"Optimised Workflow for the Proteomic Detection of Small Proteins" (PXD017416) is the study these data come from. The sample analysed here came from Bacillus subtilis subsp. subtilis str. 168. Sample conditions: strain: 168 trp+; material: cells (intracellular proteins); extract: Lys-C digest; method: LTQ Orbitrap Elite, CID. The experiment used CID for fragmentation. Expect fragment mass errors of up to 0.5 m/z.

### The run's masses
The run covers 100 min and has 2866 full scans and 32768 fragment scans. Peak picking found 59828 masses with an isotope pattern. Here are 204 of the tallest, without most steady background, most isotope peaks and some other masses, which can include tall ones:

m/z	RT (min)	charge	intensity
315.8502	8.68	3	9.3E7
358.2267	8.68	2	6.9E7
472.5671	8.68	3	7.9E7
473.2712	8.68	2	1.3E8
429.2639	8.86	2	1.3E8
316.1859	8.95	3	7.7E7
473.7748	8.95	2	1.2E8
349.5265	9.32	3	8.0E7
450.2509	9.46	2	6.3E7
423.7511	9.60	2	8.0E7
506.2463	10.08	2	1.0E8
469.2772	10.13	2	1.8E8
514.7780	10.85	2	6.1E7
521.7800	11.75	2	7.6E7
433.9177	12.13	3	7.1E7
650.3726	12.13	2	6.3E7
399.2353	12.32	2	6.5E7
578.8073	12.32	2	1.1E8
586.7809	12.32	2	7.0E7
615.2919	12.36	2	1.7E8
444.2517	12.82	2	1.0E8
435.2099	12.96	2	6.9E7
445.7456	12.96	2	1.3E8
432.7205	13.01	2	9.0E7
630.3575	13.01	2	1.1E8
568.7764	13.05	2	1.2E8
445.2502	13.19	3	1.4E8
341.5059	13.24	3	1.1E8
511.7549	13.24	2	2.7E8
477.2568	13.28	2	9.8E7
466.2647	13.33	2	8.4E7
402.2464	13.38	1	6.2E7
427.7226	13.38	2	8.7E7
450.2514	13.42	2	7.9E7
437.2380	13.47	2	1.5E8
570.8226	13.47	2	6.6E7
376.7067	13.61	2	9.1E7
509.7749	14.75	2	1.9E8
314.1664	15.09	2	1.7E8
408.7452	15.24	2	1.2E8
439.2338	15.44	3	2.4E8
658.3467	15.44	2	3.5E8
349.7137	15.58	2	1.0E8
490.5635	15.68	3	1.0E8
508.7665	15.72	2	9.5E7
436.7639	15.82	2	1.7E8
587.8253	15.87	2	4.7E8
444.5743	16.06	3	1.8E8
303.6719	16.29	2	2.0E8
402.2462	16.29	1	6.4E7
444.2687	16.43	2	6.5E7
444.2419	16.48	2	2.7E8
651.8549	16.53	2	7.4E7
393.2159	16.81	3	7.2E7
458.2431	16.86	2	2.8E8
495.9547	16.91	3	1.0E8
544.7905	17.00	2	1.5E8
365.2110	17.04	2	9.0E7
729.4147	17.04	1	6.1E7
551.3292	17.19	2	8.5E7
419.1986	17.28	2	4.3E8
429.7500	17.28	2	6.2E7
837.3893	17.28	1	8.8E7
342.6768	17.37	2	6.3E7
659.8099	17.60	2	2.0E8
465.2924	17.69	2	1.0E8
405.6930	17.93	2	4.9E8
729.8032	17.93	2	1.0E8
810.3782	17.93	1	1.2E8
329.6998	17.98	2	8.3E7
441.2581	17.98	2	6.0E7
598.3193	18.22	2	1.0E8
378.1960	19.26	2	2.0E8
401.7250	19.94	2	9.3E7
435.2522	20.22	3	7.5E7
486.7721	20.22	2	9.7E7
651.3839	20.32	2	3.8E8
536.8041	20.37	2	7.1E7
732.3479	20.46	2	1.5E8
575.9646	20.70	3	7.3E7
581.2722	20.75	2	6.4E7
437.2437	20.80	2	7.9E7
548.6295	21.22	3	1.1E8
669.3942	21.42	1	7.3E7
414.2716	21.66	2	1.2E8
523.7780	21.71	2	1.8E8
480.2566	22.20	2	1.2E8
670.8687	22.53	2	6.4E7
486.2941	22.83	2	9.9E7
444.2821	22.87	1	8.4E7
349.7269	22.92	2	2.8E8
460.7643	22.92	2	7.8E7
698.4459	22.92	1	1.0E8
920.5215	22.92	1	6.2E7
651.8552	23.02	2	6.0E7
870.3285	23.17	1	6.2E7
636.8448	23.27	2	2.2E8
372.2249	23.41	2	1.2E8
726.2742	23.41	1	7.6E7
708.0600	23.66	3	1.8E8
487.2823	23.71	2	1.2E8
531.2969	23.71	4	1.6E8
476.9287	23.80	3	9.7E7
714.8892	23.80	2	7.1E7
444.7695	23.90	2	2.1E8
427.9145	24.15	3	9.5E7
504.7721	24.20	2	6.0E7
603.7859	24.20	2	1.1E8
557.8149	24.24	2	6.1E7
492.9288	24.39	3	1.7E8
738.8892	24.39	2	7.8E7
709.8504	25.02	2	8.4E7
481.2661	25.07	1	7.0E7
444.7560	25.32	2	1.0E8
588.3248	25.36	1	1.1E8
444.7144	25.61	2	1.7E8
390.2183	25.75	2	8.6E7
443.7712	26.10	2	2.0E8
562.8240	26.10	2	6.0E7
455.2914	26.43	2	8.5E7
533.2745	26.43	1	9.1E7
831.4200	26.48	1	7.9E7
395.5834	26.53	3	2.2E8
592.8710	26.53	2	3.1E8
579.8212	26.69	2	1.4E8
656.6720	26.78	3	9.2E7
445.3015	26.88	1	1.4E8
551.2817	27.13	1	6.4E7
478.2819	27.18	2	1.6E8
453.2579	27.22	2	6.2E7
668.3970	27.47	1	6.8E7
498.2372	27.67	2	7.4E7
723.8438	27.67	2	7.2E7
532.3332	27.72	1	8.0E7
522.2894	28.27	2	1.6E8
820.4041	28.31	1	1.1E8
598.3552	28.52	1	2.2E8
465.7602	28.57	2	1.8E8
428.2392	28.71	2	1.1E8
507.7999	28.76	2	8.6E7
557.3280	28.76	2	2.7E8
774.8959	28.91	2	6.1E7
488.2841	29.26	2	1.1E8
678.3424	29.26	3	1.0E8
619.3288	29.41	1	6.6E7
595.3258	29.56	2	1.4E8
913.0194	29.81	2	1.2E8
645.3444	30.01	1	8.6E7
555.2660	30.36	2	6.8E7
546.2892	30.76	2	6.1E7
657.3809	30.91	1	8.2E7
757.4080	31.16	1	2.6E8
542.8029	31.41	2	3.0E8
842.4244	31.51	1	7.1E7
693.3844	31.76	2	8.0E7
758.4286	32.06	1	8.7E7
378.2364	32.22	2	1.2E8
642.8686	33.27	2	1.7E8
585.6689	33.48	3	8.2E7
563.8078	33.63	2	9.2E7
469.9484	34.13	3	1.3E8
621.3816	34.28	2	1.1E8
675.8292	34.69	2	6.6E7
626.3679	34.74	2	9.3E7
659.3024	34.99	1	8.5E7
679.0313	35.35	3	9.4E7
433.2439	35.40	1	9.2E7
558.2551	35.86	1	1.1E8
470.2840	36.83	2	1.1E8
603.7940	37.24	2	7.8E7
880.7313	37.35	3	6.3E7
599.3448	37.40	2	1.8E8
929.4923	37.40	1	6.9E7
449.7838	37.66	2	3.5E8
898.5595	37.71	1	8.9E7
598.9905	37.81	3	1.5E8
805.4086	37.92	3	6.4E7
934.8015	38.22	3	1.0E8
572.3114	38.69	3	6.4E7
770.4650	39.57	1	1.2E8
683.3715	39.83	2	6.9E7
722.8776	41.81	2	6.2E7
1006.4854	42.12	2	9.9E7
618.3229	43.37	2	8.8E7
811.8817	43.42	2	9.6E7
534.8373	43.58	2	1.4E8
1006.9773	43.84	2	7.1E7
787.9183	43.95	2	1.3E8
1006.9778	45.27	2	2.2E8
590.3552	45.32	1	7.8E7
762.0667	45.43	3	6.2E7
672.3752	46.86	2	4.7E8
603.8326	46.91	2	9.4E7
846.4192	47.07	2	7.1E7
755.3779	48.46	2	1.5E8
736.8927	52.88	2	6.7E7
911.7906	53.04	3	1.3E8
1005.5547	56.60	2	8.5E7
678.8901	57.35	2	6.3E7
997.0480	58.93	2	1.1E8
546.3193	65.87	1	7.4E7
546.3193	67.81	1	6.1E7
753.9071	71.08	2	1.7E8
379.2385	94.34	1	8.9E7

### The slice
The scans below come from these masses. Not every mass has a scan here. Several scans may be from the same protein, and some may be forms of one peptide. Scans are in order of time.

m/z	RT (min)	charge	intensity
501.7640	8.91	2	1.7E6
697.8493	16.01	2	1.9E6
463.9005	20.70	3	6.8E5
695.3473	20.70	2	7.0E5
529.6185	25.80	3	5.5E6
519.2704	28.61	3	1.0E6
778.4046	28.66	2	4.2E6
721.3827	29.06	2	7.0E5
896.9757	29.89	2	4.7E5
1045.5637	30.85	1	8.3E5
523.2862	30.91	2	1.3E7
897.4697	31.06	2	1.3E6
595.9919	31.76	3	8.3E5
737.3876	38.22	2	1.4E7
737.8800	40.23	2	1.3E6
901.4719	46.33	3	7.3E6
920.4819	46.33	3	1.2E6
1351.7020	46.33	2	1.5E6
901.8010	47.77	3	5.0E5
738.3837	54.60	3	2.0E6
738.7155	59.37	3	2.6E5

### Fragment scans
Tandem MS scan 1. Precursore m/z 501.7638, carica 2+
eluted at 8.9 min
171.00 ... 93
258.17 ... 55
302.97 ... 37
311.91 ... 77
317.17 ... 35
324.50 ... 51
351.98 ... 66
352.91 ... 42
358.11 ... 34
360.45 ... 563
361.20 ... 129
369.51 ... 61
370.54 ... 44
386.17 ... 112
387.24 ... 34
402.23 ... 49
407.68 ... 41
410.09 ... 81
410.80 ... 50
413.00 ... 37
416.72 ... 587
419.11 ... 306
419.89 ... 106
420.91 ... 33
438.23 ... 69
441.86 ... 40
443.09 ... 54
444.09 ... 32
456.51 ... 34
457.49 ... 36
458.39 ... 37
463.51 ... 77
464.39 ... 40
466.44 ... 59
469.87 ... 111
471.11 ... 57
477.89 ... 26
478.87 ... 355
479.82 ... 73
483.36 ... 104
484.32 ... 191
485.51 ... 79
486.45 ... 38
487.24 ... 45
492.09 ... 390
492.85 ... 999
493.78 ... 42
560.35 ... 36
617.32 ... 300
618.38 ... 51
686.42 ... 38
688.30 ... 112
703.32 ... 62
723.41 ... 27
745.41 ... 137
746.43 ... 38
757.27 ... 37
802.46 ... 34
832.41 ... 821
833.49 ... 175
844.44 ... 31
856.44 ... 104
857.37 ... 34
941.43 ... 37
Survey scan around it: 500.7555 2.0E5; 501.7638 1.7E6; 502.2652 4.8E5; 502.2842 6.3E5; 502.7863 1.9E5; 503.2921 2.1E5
Fragment annotation: 317.17 y3 | 560.35 y5 | 617.32 y6 | 688.30 y7 | 745.41 y8 | 832.41 y9 | 416.72 y9++ | 171.00 b2 | 258.17 b3 | 386.17 b5 | 686.42 b8 | 757.27 b9 | 856.44 b10 | 492.85 parent-H2O++ | 387.24 b5 M+1 | 618.38 y6 M+1 | 746.43 y8 M+1 | 833.49 y9 M+1 | 857.37 b10 M+1
Possible identities:
* AVSGAGNEAVK | 0.99
Source protein: Aspartate-semialdehyde dehydrogenase (asd, Q04797)

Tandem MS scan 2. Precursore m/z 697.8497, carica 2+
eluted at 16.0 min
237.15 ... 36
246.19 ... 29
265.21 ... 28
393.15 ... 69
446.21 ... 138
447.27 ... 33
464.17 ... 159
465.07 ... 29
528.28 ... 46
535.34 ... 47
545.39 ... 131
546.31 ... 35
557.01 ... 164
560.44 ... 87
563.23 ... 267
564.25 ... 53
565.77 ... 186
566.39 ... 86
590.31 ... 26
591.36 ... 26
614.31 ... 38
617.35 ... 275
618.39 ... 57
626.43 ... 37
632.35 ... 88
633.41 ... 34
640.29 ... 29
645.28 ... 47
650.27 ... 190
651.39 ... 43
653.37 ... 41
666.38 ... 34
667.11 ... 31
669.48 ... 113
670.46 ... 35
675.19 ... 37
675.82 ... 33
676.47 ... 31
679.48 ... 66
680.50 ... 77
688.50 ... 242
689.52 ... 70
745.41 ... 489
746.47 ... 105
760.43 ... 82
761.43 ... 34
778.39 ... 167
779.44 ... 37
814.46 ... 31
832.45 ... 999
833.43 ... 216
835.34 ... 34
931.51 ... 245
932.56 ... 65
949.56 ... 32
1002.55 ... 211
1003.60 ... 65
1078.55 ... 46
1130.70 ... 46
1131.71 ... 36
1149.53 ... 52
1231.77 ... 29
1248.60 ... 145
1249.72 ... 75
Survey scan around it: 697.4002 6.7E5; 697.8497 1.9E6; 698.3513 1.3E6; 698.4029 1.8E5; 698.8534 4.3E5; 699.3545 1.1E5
Against scan 1, the neutral mass is about 392.17 Da heavier. Recurring here: scan 1's y5, y6, y7, y8 and y9. Moved by the same mass: scan 1's b2 to 563.23 (b5 here), b3 to 650.27 (b6 here), b5 to 778.39 (b8 here), b8 to 1078.55 (b11 here), b9 to 1149.53 (b12 here).
Fragment annotation: 246.19 y2 | 560.44 y5 | 617.35 y6 | 688.50 y7 | 745.41 y8 | 832.45 y9 | 931.51 y10 | 1002.55 y11 | 1130.70 y12 | 565.77 y12++ | 265.21 b2 | 393.15 b3 | 464.17 b4 | 563.23 b5 | 650.27 b6 | 778.39 b8 | 835.34 b9 | 949.56 b10 | 1078.55 b11 | 1149.53 b12 | 1248.60 b13 | 814.46 y9-H2O | 557.01 y12-H2O++ | 545.39 b5-H2O | 632.35 b6-H2O | 760.43 b8-H2O | 237.15 a2 | 535.34 a5 | 446.21 b4-H2O or y4 | 465.07 b4 M+1 | 564.25 b5 M+1 | 618.39 y6 M+1 | 651.39 b6 M+1 | 689.52 y7 M+1 | 746.47 y8 M+1 | 779.44 b8 M+1 | 833.43 y9 M+1 | 1003.60 y11 M+1 | 1131.71 y12 M+1 | 1249.72 b13 M+1
Possible identities:
* TYQAVSGAGNEAVK | 0.99
Source protein: Aspartate-semialdehyde dehydrogenase (asd, Q04797)

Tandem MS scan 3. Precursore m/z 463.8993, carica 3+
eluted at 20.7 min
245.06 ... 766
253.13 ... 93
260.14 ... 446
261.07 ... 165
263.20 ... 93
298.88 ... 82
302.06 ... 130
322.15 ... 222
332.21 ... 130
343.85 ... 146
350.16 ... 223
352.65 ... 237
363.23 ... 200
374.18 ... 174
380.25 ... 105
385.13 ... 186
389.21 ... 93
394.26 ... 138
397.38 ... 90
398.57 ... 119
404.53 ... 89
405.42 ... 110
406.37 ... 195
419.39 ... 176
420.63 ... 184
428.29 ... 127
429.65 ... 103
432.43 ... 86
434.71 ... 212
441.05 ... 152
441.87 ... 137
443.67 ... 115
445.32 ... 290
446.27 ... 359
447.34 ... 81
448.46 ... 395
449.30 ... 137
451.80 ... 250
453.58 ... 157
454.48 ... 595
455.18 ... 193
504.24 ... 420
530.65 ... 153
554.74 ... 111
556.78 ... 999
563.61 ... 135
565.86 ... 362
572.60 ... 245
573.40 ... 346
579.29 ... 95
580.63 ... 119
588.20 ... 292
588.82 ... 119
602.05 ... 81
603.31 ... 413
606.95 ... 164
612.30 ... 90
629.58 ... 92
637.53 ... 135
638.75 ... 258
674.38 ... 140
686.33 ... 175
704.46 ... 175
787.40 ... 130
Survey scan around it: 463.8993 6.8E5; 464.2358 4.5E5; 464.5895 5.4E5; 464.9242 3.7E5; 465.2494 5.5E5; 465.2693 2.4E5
Fragment annotation: 260.14 y2 | 504.24 y4 | 603.31 y5 | 704.46 y6 | 352.65 y6++ | 638.75 y11++ | 686.33 b6 | 787.40 b7 | 394.26 b7++ | 443.67 b8++ | 565.86 b10++ | 556.78 b10-H2O++ | 343.85 b6++ or y6-H2O++
Possible identities:
* IDRDDATVEDIK | 0.99
Source protein: Aspartate-semialdehyde dehydrogenase (asd, Q04797)

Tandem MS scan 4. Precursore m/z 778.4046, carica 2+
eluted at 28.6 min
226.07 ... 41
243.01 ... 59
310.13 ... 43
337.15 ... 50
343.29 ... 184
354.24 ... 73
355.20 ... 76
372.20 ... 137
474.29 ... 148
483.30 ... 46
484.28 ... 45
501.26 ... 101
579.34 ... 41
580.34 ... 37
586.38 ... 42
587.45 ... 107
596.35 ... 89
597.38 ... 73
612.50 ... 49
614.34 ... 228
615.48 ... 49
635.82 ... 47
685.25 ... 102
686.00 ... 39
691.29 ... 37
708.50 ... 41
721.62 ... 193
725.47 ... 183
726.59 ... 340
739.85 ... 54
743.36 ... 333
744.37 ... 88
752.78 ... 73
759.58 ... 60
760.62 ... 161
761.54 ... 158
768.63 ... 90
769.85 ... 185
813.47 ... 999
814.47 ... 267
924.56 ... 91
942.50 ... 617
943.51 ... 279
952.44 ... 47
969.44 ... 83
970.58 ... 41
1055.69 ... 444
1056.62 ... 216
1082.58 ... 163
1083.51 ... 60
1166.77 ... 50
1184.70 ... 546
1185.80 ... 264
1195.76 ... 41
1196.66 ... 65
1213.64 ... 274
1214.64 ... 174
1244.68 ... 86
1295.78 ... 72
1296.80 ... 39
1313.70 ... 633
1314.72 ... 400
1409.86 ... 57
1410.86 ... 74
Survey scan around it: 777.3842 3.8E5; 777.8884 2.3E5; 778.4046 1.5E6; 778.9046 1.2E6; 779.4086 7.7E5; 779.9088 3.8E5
Fragment annotation: 343.29 y3 | 474.29 y4 | 587.45 y5 | 813.47 y7 | 942.50 y8 | 1055.69 y9 | 1184.70 y10 | 1313.70 y11 | 721.62 y12++ | 372.20 b3 | 501.26 b4 | 614.34 b5 | 743.36 b6 | 969.44 b8 | 1082.58 b9 | 1213.64 b10 | 1409.86 b12 | 924.56 y8-H2O | 1166.77 y10-H2O | 1295.78 y11-H2O | 226.07 b2-NH3 | 354.24 b3-H2O | 355.20 b3-NH3 | 483.30 b4-H2O | 596.35 b5-H2O | 725.47 b6-H2O | 952.44 b8-NH3 | 1196.66 b10-NH3 | 586.38 a5 | 615.48 b5 M+1 | 744.37 b6 M+1 | 814.47 y7 M+1 | 943.51 y8 M+1 | 970.58 b8 M+1 | 1056.62 y9 M+1 | 1083.51 b9 M+1 | 1185.80 y10 M+1 | 1214.64 b10 M+1 | 1296.80 y11-H2O M+1 | 1314.72 y11 M+1
Possible identities:
* NKEEIEPEIMPVK | 0.99
Source protein: Aspartate-semialdehyde dehydrogenase (asd, Q04797)

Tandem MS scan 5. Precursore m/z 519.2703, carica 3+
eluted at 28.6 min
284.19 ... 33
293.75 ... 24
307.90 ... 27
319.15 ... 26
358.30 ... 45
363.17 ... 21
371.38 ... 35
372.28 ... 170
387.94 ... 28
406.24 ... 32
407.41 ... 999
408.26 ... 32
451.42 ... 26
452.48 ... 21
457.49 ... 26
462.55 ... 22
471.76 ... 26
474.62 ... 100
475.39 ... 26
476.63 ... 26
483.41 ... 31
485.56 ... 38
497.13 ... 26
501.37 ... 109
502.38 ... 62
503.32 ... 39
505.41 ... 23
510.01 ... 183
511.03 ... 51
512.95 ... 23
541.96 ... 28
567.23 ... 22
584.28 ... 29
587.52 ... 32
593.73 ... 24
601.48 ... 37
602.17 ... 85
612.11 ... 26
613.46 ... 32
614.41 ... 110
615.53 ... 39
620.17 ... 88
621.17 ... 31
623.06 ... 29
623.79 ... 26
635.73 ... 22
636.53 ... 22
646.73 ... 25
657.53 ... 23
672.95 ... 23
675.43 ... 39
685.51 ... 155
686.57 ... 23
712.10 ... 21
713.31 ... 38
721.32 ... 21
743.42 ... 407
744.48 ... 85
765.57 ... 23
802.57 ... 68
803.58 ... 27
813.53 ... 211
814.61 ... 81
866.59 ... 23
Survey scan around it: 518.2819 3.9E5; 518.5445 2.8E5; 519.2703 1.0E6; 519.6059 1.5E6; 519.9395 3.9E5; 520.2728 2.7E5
Same neutral mass as scan 4, in a different charge state and at about the same time. Shared peaks include that scan's b4, b5, b6, y5 and y7.
Fragment annotation: 587.52 y5 | 813.53 y7 | 407.41 y7++ | 501.37 b4 | 614.41 b5 | 743.42 b6 | 372.28 b3 or b6++ | 615.53 b5 M+1 | 744.48 b6 M+1 | 814.61 y7 M+1
Possible identities:
* NKEEIEPEIMPVK | 0.99
Source protein: Aspartate-semialdehyde dehydrogenase (asd, Q04797)

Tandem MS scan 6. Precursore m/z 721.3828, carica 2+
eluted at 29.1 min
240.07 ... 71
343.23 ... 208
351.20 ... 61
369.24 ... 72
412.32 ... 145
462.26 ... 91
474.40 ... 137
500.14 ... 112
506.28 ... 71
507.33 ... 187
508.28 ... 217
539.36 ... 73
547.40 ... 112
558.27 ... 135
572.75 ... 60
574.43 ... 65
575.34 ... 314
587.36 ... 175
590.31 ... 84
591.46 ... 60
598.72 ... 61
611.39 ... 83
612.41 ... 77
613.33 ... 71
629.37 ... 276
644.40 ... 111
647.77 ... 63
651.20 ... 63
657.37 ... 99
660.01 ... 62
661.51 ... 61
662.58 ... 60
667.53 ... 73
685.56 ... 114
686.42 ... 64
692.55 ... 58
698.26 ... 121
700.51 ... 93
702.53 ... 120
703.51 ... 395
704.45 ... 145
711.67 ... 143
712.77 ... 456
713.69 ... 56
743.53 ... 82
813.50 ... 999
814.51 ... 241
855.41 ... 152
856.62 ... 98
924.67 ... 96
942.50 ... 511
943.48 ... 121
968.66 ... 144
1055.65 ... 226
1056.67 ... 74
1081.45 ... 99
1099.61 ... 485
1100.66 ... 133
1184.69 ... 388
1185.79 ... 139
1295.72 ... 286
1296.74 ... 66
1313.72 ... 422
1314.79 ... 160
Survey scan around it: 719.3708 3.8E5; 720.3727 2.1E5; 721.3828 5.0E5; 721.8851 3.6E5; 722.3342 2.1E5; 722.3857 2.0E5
Relative to scan 5, this peptide measures about 114.04 Da lighter. Shared peaks include scan 5's y5 and y7. Shifted by that mass: scan 5's b6 to 629.37 (b5 here).
Fragment annotation: 343.23 y3 | 474.40 y4 | 587.36 y5 | 813.50 y7 | 942.50 y8 | 1055.65 y9 | 1184.69 y10 | 1313.72 y11 | 657.37 y11++ | 629.37 b5 | 855.41 b7 | 968.66 b8 | 1099.61 b9 | 1295.72 b11 | 240.07 b2-H2O | 369.24 b3-H2O | 611.39 b5-H2O | 712.77 parent-H2O++ | 814.51 y7 M+1 | 943.48 y8 M+1 | 1056.67 y9 M+1 | 1100.66 b9 M+1 | 1185.79 y10 M+1 | 1314.79 y11 M+1
Possible identities:
* KEEIEPEIMPVK | 0.99
Source protein: Aspartate-semialdehyde dehydrogenase (asd, Q04797)

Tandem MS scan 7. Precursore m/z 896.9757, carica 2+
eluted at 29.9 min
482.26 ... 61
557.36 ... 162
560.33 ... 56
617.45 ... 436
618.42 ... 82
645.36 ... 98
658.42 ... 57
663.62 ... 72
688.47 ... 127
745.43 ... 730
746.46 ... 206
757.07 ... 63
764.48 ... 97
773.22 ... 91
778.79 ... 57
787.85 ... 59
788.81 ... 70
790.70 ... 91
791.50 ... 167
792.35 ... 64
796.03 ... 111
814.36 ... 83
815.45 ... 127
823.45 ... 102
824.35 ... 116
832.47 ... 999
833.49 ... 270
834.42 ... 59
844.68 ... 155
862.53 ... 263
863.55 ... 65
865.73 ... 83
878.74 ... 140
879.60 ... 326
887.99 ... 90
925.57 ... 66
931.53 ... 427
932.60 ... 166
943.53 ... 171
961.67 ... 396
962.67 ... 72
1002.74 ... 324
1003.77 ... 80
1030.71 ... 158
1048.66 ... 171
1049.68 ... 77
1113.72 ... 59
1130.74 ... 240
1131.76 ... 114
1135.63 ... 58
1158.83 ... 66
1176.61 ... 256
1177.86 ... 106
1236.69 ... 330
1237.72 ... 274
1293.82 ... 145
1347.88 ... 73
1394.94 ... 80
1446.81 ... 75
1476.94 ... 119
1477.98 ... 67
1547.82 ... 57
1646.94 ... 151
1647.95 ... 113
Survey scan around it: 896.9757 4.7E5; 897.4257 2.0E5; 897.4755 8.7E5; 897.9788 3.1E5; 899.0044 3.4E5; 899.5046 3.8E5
Relative to scan 2, this peptide measures about 398.25 Da heavier. The peaks in common include scan 2's y5, y6, y7, y8, y9, y10, y11 and y12. Shifted by that mass: scan 2's b2 to 663.62 (b6 here), b3 to 791.50 (b7 here), b4 to 862.53 (b8 here), b5 to 961.67 (b9 here), b6 to 1048.66 (b10 here).
Fragment annotation: 560.33 y5 | 617.45 y6 | 688.47 y7 | 745.43 y8 | 832.47 y9 | 931.53 y10 | 1002.74 y11 | 1130.74 y12 | 1293.82 y13 | 663.62 b6 | 791.50 b7 | 862.53 b8 | 961.67 b9 | 1048.66 b10 | 1176.61 b12 | 1347.88 b14 | 1476.94 b15 | 1547.82 b16 | 1646.94 b17 | 815.45 y9-NH3 | 1113.72 y12-NH3 | 482.26 b5-H2O | 645.36 b6-H2O | 844.68 b8-H2O | 943.53 b9-H2O | 1030.71 b10-H2O | 1158.83 b12-H2O | 887.99 parent-H2O++ | 618.42 y6 M+1 | 746.46 y8 M+1 | 792.35 b7 M+1 | 833.49 y9 M+1 | 863.55 b8 M+1 | 932.60 y10 M+1 | 962.67 b9 M+1 | 1003.77 y11 M+1 | 1049.68 b10 M+1 | 1131.76 y12 M+1 | 1477.98 b15 M+1 | 1647.95 b17 M+1
Possible identities:
* VIVSTYQAVSGAGNEAVK | 0.99
Source protein: Aspartate-semialdehyde dehydrogenase (asd, Q04797)

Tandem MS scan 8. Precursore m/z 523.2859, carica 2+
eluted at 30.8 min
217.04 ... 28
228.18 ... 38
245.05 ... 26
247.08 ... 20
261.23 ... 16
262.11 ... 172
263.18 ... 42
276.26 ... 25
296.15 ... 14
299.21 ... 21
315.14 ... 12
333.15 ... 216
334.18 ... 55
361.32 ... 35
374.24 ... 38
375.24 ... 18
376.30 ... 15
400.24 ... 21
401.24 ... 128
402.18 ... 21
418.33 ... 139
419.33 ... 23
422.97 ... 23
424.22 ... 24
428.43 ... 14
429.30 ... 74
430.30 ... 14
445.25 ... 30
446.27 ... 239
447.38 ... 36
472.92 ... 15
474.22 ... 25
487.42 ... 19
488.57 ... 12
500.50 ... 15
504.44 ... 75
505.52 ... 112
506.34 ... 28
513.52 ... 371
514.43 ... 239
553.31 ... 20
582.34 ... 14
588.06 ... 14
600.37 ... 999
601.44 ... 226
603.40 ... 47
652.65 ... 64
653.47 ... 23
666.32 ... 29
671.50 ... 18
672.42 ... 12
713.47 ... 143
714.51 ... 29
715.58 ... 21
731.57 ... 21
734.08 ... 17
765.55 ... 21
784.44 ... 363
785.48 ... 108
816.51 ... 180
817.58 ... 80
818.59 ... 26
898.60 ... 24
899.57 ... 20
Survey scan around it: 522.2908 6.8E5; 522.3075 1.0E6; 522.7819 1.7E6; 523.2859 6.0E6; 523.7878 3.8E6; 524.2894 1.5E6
Fragment annotation: 600.37 y5 | 713.47 y6 | 784.44 y7 | 898.60 y8 | 333.15 b3 | 446.27 b4 | 245.05 b2-NH3 | 429.30 b4-NH3 | 418.33 a4 | 262.11 y2 or b2 | 430.30 b4-NH3 M+1 | 447.38 b4 M+1 | 601.44 y5 M+1 | 714.51 y6 M+1 | 785.48 y7 M+1
Possible identities:
* FNAIPQIDK | 0.99
Source protein: Aspartate-semialdehyde dehydrogenase (asd, Q04797)

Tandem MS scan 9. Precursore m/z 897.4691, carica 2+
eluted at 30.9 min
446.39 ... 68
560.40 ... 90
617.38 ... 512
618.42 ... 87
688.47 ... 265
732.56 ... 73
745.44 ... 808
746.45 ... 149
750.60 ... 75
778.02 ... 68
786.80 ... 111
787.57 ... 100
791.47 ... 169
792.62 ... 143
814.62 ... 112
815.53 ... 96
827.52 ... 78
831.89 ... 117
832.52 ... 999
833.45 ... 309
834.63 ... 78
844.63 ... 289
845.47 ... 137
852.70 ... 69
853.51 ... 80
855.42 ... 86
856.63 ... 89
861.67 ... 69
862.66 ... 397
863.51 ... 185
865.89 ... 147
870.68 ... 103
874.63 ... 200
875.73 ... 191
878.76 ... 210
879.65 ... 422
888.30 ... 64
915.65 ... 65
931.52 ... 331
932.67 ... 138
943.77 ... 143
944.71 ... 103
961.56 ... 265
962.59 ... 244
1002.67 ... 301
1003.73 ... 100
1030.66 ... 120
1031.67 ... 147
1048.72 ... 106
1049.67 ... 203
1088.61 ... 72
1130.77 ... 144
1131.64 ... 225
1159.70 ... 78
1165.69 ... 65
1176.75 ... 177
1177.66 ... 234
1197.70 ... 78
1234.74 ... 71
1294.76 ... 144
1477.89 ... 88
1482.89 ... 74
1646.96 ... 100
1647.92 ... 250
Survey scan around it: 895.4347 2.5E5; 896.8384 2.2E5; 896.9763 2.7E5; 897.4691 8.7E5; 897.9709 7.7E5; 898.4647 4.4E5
Relative to scan 7, the neutral mass is about 0.99 Da heavier. The peaks in common include scan 7's y5, y6, y7, y8, y9, y10 and y11.
Fragment annotation: 446.39 y4 | 560.40 y5 | 617.38 y6 | 688.47 y7 | 745.44 y8 | 832.52 y9 | 931.52 y10 | 1002.67 y11 | 1131.64 y12 | 1294.76 y13 | 1482.89 y15 | 791.47 y16++ | 863.51 b8 | 962.59 b9 | 1049.67 b10 | 1177.66 b12 | 1234.74 b13 | 1477.89 b15 | 1647.92 b17 | 1031.67 b10-H2O | 1088.61 b11-H2O | 1159.70 b12-H2O | 618.42 y6 M+1 | 746.45 y8 M+1 | 833.45 y9 M+1 | 932.67 y10 M+1 | 1003.73 y11 M+1
Possible identities:
* VIVSTYQ[Deamidated]AVSGAGNEAVK | 0.98
Source protein: Aspartate-semialdehyde dehydrogenase (asd, Q04797)

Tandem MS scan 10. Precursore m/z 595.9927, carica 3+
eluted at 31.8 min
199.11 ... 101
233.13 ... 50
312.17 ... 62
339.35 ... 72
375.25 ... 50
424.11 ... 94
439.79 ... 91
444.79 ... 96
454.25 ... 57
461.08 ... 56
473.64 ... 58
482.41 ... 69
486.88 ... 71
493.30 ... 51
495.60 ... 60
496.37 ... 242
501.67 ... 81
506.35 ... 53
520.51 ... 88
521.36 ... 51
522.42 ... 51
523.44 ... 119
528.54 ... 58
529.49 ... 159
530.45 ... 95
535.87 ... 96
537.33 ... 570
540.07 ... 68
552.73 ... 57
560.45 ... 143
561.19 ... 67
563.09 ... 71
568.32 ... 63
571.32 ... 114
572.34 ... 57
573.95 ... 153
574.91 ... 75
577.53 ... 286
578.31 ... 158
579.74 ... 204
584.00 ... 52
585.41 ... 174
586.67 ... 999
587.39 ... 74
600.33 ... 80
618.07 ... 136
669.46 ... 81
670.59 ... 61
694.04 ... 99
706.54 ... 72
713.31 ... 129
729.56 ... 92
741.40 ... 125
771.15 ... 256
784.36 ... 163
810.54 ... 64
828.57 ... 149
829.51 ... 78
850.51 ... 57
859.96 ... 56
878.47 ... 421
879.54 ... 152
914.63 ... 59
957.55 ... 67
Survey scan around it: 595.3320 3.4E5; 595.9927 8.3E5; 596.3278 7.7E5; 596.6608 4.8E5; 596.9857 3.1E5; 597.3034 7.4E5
Relative to scan 8, the neutral mass is about 740.40 Da heavier. Shared peaks include that scan's y5, y6 and y7.
Fragment annotation: 375.25 y3 | 600.33 y5 | 713.31 y6 | 784.36 y7 | 523.44 y9++ | 741.40 b6 | 444.79 b7++ | 501.67 b8++ | 537.33 b9++ | 706.54 b12++
Possible identities:
* KHYQIAFNAIPQIDK | 0.99
Source protein: Aspartate-semialdehyde dehydrogenase (asd, Q04797)

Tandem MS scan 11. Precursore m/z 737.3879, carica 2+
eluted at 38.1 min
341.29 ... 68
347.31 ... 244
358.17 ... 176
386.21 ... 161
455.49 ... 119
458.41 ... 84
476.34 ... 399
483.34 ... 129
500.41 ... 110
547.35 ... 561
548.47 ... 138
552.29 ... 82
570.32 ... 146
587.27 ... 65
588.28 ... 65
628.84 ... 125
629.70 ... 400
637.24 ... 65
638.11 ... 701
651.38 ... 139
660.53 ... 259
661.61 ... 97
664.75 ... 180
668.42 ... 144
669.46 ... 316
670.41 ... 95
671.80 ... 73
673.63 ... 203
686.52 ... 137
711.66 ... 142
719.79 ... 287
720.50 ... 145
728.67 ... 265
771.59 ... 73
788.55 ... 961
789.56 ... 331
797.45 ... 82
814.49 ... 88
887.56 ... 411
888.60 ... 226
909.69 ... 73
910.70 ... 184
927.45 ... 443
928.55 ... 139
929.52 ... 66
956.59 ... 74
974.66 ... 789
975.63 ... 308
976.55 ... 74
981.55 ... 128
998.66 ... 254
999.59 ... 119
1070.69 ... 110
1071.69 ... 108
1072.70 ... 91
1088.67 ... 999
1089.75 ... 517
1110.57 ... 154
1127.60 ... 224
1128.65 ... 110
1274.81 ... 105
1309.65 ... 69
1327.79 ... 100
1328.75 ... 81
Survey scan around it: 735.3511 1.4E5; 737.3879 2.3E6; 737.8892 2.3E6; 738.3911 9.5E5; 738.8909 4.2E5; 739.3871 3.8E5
Fragment annotation: 347.31 y3 | 476.34 y4 | 547.35 y5 | 660.53 y6 | 788.55 y7 | 887.56 y8 | 974.66 y9 | 1088.67 y10 | 1274.81 y11 | 638.11 y11++ | 673.63 y12++ | 386.21 b4 | 500.41 b5 | 587.27 b6 | 686.52 b7 | 814.49 b8 | 927.45 b9 | 998.66 b10 | 1127.60 b11 | 458.41 y4-H2O | 771.59 y7-NH3 | 956.59 y9-H2O | 1070.69 y10-H2O | 483.34 b5-NH3 | 570.32 b6-NH3 | 668.42 b7-H2O | 797.45 b8-NH3 | 909.69 b9-H2O | 981.55 b10-NH3 | 1110.57 b11-NH3 | 1309.65 b13-H2O | 358.17 a4 | 1327.79 b13 or y12-H2O | 728.67 parent-H2O++ | 548.47 y5 M+1 | 661.61 y6 M+1 | 789.56 y7 M+1 | 888.60 y8 M+1 | 928.55 b9 M+1 | 975.63 y9 M+1 | 999.59 b10 M+1 | 1089.75 y10 M+1 | 1128.65 b11 M+1
Possible identities:
* GAAWNSVQIAESLK | 0.99
Source protein: Aspartate-semialdehyde dehydrogenase (asd, Q04797)

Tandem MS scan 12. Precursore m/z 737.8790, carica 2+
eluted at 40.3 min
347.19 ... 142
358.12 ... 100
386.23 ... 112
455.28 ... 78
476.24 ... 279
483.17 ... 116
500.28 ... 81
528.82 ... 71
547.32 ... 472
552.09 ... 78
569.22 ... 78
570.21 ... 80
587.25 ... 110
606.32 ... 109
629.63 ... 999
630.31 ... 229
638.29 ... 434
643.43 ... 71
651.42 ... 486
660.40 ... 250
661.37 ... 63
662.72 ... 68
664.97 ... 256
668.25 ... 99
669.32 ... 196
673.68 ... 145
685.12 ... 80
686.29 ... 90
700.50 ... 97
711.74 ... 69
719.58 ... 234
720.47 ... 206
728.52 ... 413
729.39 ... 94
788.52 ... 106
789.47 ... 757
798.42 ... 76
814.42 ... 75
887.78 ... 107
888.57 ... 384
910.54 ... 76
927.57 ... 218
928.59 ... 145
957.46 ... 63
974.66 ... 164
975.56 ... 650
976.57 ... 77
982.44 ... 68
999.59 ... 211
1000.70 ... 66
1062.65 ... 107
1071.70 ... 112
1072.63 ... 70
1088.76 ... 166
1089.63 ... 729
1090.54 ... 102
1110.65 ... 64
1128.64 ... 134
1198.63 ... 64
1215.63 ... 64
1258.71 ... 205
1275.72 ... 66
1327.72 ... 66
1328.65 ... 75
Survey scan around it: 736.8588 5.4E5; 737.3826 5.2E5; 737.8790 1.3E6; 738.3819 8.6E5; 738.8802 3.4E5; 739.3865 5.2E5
Compared with scan 11, the neutral mass is about 0.98 Da heavier. Shared peaks include that scan's b5, b6, b7, y3, y4, y5, y6 and y11++.
Fragment annotation: 347.19 y3 | 476.24 y4 | 547.32 y5 | 660.40 y6 | 789.47 y7 | 888.57 y8 | 975.56 y9 | 1089.63 y10 | 1275.72 y11 | 638.29 y11++ | 386.23 b4 | 500.28 b5 | 587.25 b6 | 686.29 b7 | 999.59 b10 | 1128.64 b11 | 1215.63 b12 | 1328.65 b13 | 643.43 y6-NH3 | 1071.70 y10-H2O | 1258.71 y11-NH3 | 700.50 y13-H2O++ | 483.17 b5-NH3 | 569.22 b6-H2O | 570.21 b6-NH3 | 668.25 b7-H2O | 669.32 b7-NH3 | 798.42 b8-NH3 | 910.54 b9-H2O | 982.44 b10-NH3 | 1110.65 b11-H2O | 1198.63 b12-NH3 | 728.52 parent-H2O++ | 661.37 y6 M+1 | 976.57 y9 M+1 | 1000.70 b10 M+1 | 1090.54 y10 M+1
Possible identities:
* GAAWNSVQ[Deamidated]IAESLK | 0.98
Source protein: Aspartate-semialdehyde dehydrogenase (asd, Q04797)

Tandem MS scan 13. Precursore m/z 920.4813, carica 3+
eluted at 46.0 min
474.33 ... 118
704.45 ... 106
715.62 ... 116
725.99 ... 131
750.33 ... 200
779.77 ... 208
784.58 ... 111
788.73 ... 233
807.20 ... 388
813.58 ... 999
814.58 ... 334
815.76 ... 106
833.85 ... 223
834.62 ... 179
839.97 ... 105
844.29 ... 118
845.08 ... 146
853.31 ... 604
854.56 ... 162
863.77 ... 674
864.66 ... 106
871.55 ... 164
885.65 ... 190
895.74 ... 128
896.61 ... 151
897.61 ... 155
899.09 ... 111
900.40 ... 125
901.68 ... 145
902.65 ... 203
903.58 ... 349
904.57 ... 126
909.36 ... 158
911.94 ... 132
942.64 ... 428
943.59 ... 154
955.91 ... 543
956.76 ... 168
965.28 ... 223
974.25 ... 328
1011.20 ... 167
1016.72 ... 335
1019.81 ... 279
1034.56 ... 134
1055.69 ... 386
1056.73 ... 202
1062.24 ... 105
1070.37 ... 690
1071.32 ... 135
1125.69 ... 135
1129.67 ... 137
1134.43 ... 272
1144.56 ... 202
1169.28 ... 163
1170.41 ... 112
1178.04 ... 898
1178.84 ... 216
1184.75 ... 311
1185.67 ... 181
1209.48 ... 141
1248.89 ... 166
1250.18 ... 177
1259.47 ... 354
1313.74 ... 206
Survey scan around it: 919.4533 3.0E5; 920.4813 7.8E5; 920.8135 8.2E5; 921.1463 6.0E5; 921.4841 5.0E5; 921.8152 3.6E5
Fragment annotation: 474.33 y4 | 813.58 y7 | 942.64 y8 | 1055.69 y9 | 1184.75 y10 | 750.33 y12++ | 807.20 y13++ | 863.77 y14++ | 955.91 y16++ | 1019.81 y17++ | 1070.37 y18++ | 1134.43 y19++ | 1178.04 y20++ | 1259.47 y21++ | 1034.56 b9 | 788.73 b13++ | 853.31 b14++ | 974.25 b16++ | 1209.48 b20++ | 704.45 b6-H2O | 903.58 b8-H2O | 1129.67 b10-H2O | 965.28 b16-H2O++ | 1248.89 b21-H2O++ | 814.58 y7 M+1 | 904.57 b8-H2O M+1 | 943.59 y8 M+1 | 1056.73 y9 M+1 | 1185.67 y10 M+1
Possible identities:
* ELYSQTQAILNKE[Carbamidomethyl]EIEPEIMPVK | 0.30
* ELYSQTQAILNK[Carbamidomethyl]EEIEPEIMPVK | 0.30
* ELYSQTQAILNKEE[Carbamidomethyl]IEPEIMPVK | 0.15
Source protein: Aspartate-semialdehyde dehydrogenase (asd, Q04797), if the peptide is right

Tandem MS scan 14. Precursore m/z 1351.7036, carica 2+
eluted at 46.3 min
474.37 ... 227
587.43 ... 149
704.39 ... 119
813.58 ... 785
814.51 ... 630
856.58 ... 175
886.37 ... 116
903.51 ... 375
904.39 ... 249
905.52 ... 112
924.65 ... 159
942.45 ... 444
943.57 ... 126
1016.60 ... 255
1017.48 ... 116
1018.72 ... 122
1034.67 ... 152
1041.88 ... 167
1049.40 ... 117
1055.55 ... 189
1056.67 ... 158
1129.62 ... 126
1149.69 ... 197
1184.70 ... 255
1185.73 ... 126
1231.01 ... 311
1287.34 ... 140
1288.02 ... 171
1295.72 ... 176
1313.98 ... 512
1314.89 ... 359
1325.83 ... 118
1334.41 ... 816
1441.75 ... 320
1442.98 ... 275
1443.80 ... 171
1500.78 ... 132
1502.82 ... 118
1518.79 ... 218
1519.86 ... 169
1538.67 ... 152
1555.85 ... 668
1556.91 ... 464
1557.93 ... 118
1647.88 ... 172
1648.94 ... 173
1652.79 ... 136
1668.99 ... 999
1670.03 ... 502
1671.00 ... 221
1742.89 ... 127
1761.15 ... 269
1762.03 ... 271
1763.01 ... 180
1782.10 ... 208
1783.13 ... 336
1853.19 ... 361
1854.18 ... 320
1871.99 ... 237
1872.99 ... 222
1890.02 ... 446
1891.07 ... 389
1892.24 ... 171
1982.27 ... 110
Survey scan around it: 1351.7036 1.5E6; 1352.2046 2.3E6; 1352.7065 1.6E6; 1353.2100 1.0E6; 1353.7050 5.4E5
Compared with scan 4, the neutral mass is about 1146.60 Da heavier. The peaks in common include that scan's y4, y5, y7, y8, y9, y10 and y11. Shifted by that mass: that scan's b3 to 1518.79 (b13 here), b4 to 1647.88 (b14 here), b5 to 1761.15 (b15 here), b6 to 1890.02 (b16 here).
Fragment annotation: 474.37 y4 | 587.43 y5 | 813.58 y7 | 942.45 y8 | 1055.55 y9 | 1184.70 y10 | 1313.98 y11 | 1441.75 y12 | 1555.85 y13 | 1668.99 y14 | 1782.10 y15 | 1853.19 y16 | 1041.88 y18++ | 1231.01 y21++ | 1287.34 y22++ | 1034.67 b9 | 1518.79 b13 | 1647.88 b14 | 1761.15 b15 | 1890.02 b16 | 924.65 y8-H2O | 1295.72 y11-H2O | 704.39 b6-H2O | 903.51 b8-H2O | 1016.60 b9-H2O | 1129.62 b10-H2O | 1500.78 b13-H2O | 1742.89 b15-H2O | 1871.99 b16-H2O | 943.57 y8 M+1 | 1056.67 y9 M+1 | 1185.73 y10 M+1 | 1314.89 y11 M+1 | 1519.86 b13 M+1 | 1556.91 y13 M+1 | 1648.94 b14 M+1 | 1670.03 y14 M+1 | 1762.03 b15 M+1 | 1854.18 y16 M+1 | 1891.07 b16 M+1
Possible identities:
* ELYSQTQAILNKEEIEPEIMPVK | 0.99
Source protein: Aspartate-semialdehyde dehydrogenase (asd, Q04797)

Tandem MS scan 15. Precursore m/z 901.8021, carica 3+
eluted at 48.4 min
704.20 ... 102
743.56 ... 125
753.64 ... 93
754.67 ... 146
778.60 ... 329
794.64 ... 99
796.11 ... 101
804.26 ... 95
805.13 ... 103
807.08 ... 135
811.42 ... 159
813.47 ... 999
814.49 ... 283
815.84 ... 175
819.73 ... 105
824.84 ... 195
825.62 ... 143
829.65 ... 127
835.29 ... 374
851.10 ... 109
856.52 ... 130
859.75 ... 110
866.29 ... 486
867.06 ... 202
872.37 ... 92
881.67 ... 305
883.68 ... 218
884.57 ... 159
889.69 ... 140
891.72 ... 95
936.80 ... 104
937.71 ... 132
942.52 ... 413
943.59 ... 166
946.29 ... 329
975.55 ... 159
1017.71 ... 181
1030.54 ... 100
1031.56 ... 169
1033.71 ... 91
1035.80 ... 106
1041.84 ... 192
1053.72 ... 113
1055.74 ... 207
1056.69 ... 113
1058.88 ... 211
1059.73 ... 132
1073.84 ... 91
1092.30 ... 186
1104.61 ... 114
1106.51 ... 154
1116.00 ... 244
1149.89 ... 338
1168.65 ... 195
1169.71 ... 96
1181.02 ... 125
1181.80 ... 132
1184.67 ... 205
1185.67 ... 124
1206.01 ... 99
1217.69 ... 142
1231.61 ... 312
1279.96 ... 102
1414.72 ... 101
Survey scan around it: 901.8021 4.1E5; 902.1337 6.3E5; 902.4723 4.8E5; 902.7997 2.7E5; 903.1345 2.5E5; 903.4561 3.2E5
Compared with scan 14, this peptide measures about 0.99 Da heavier. Recurring here: scan 14's y7, y8, y9 and y10.
Fragment annotation: 813.47 y7 | 942.52 y8 | 1055.74 y9 | 1184.67 y10 | 778.60 y13++ | 835.29 y14++ | 891.72 y15++ | 1149.89 y20++ | 1231.61 y21++ | 824.84 b14++ | 881.67 b15++ | 946.29 b16++ | 1181.02 b20++ | 814.49 y7 M+1 | 943.59 y8 M+1 | 1056.69 y9 M+1 | 1185.67 y10 M+1
Possible identities:
* ELYSQTQ[Deamidated]AILNKEEIEPEIMPVK | 0.60
* ELYSQTQAILN[Deamidated]KEEIEPEIMPVK | 0.20
* ELYSQ[Deamidated]TQAILNKEEIEPEIMPVK | 0.15
Source protein: Aspartate-semialdehyde dehydrogenase (asd, Q04797)

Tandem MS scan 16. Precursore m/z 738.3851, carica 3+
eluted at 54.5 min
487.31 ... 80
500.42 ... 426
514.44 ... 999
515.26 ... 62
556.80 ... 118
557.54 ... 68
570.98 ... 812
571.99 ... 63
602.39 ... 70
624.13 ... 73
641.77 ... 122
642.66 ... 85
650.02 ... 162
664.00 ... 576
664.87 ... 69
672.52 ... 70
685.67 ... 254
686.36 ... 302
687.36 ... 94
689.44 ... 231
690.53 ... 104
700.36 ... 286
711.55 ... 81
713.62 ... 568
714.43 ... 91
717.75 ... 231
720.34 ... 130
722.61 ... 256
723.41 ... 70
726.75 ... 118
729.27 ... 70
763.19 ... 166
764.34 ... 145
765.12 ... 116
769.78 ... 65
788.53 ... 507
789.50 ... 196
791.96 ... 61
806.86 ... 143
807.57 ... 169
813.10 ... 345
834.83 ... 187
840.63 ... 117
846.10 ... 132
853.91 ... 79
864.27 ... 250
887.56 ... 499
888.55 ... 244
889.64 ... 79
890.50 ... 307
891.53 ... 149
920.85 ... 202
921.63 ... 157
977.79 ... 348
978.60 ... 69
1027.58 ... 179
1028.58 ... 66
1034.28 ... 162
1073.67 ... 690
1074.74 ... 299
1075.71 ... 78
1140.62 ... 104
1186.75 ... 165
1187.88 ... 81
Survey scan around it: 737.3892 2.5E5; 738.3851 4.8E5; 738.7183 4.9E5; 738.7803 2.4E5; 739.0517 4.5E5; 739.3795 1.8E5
Fragment annotation: 487.31 y4 | 602.39 y5 | 689.44 y6 | 788.53 y7 | 887.56 y8 | 1073.67 y9 | 1186.75 y10 | 624.13 y16+++ | 700.36 y18+++ | 500.42 b4 | 686.36 b6 | 890.50 b8 | 1027.58 b9 | 514.44 b9++ | 1140.62 b10 | 570.98 b10++ | 664.00 b11++ | 713.62 b12++ | 763.19 b13++ | 864.27 b15++ | 977.79 b17++ | 1034.28 b18++ | 672.52 y6-NH3 | 687.36 b6 M+1 | 690.53 y6 M+1 | 789.50 y7 M+1 | 888.55 y8 M+1 | 891.53 b8 M+1 | 1028.58 b9 M+1 | 1074.74 y9 M+1 | 1187.88 y10 M+1
Possible identities:
* DLDRAN[Deamidated]GFHLWVVSDNLLK | 0.70
Source protein: Aspartate-semialdehyde dehydrogenase (asd, Q04797), if the peptide is right

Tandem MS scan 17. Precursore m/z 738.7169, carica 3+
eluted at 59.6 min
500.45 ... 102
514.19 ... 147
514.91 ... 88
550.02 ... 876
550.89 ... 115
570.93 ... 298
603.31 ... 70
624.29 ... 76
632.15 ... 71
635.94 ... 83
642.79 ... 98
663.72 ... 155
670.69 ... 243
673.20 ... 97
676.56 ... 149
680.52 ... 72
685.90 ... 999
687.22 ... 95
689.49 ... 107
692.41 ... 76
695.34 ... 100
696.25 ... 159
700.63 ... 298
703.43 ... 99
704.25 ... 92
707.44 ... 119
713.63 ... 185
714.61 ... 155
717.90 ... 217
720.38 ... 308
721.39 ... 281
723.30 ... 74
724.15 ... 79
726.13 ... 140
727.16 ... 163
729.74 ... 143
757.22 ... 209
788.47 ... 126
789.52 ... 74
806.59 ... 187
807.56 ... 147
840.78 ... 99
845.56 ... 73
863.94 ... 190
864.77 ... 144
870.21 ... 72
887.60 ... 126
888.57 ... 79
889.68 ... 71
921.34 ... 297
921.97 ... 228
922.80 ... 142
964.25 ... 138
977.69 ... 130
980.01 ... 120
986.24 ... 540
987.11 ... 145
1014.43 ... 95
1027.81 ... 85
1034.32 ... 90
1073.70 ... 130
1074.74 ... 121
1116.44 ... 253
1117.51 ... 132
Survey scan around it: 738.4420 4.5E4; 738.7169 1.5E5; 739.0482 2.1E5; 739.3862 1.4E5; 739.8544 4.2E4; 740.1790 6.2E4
Fragment annotation: 689.49 y6 | 788.47 y7 | 887.60 y8 | 1073.70 y9 | 624.29 y16+++ | 514.19 b9++ | 570.93 b10++ | 663.72 b11++ | 713.63 b12++ | 806.59 b14++ | 863.94 b15++ | 977.69 b17++ | 1034.32 b18++ | 789.52 y7 M+1 | 888.57 y8 M+1
Possible identities:
* DLDRAN[Deamidated]GFHLWVVSDNLLK isolated at M+1 | 0.85
Source protein: Aspartate-semialdehyde dehydrogenase (asd, Q04797)

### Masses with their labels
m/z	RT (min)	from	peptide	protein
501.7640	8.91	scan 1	AVSGAGNEAVK	asd
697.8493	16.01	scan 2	TYQAVSGAGNEAVK	asd
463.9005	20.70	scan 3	IDRDDATVEDIK	asd
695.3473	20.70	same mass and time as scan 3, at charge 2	IDRDDATVEDIK	asd
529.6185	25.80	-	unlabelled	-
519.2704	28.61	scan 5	NKEEIEPEIMPVK	asd
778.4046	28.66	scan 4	NKEEIEPEIMPVK	asd
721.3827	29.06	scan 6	KEEIEPEIMPVK	asd
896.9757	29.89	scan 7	VIVSTYQAVSGAGNEAVK	asd
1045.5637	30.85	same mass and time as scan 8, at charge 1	FNAIPQIDK	asd
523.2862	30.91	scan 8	FNAIPQIDK	asd
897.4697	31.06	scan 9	VIVSTYQ[Deamidated]AVSGAGNEAVK	asd
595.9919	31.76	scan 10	KHYQIAFNAIPQIDK	asd
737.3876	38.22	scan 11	GAAWNSVQIAESLK	asd
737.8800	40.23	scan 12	GAAWNSVQ[Deamidated]IAESLK	asd
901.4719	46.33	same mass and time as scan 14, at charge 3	ELYSQTQAILNKEEIEPEIMPVK	asd
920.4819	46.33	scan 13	ELYSQTQAILNKE[Carbamidomethyl]EIEPEIMPVK (only a guess)	asd, if the peptide is right
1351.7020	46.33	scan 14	ELYSQTQAILNKEEIEPEIMPVK	asd
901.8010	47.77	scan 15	ELYSQTQ[Deamidated]AILNKEEIEPEIMPVK (site uncertain)	asd
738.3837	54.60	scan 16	DLDRAN[Deamidated]GFHLWVVSDNLLK (uncertain)	asd, if the peptide is right
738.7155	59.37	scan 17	DLDRAN[Deamidated]GFHLWVVSDNLLK isolated at M+1	asd

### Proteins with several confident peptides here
- Scans 1, 2, 3, 4, 5, 6, 7, 8, 9, 10, 11, 12, 14, 15 and 17: 11 peptides of Aspartate-semialdehyde dehydrogenase (asd, Q04797). These scans cover residues 151-191, 195-209, 258-269 and 309-341 of its 346 residues. Scans 13 and 16 may belong here too.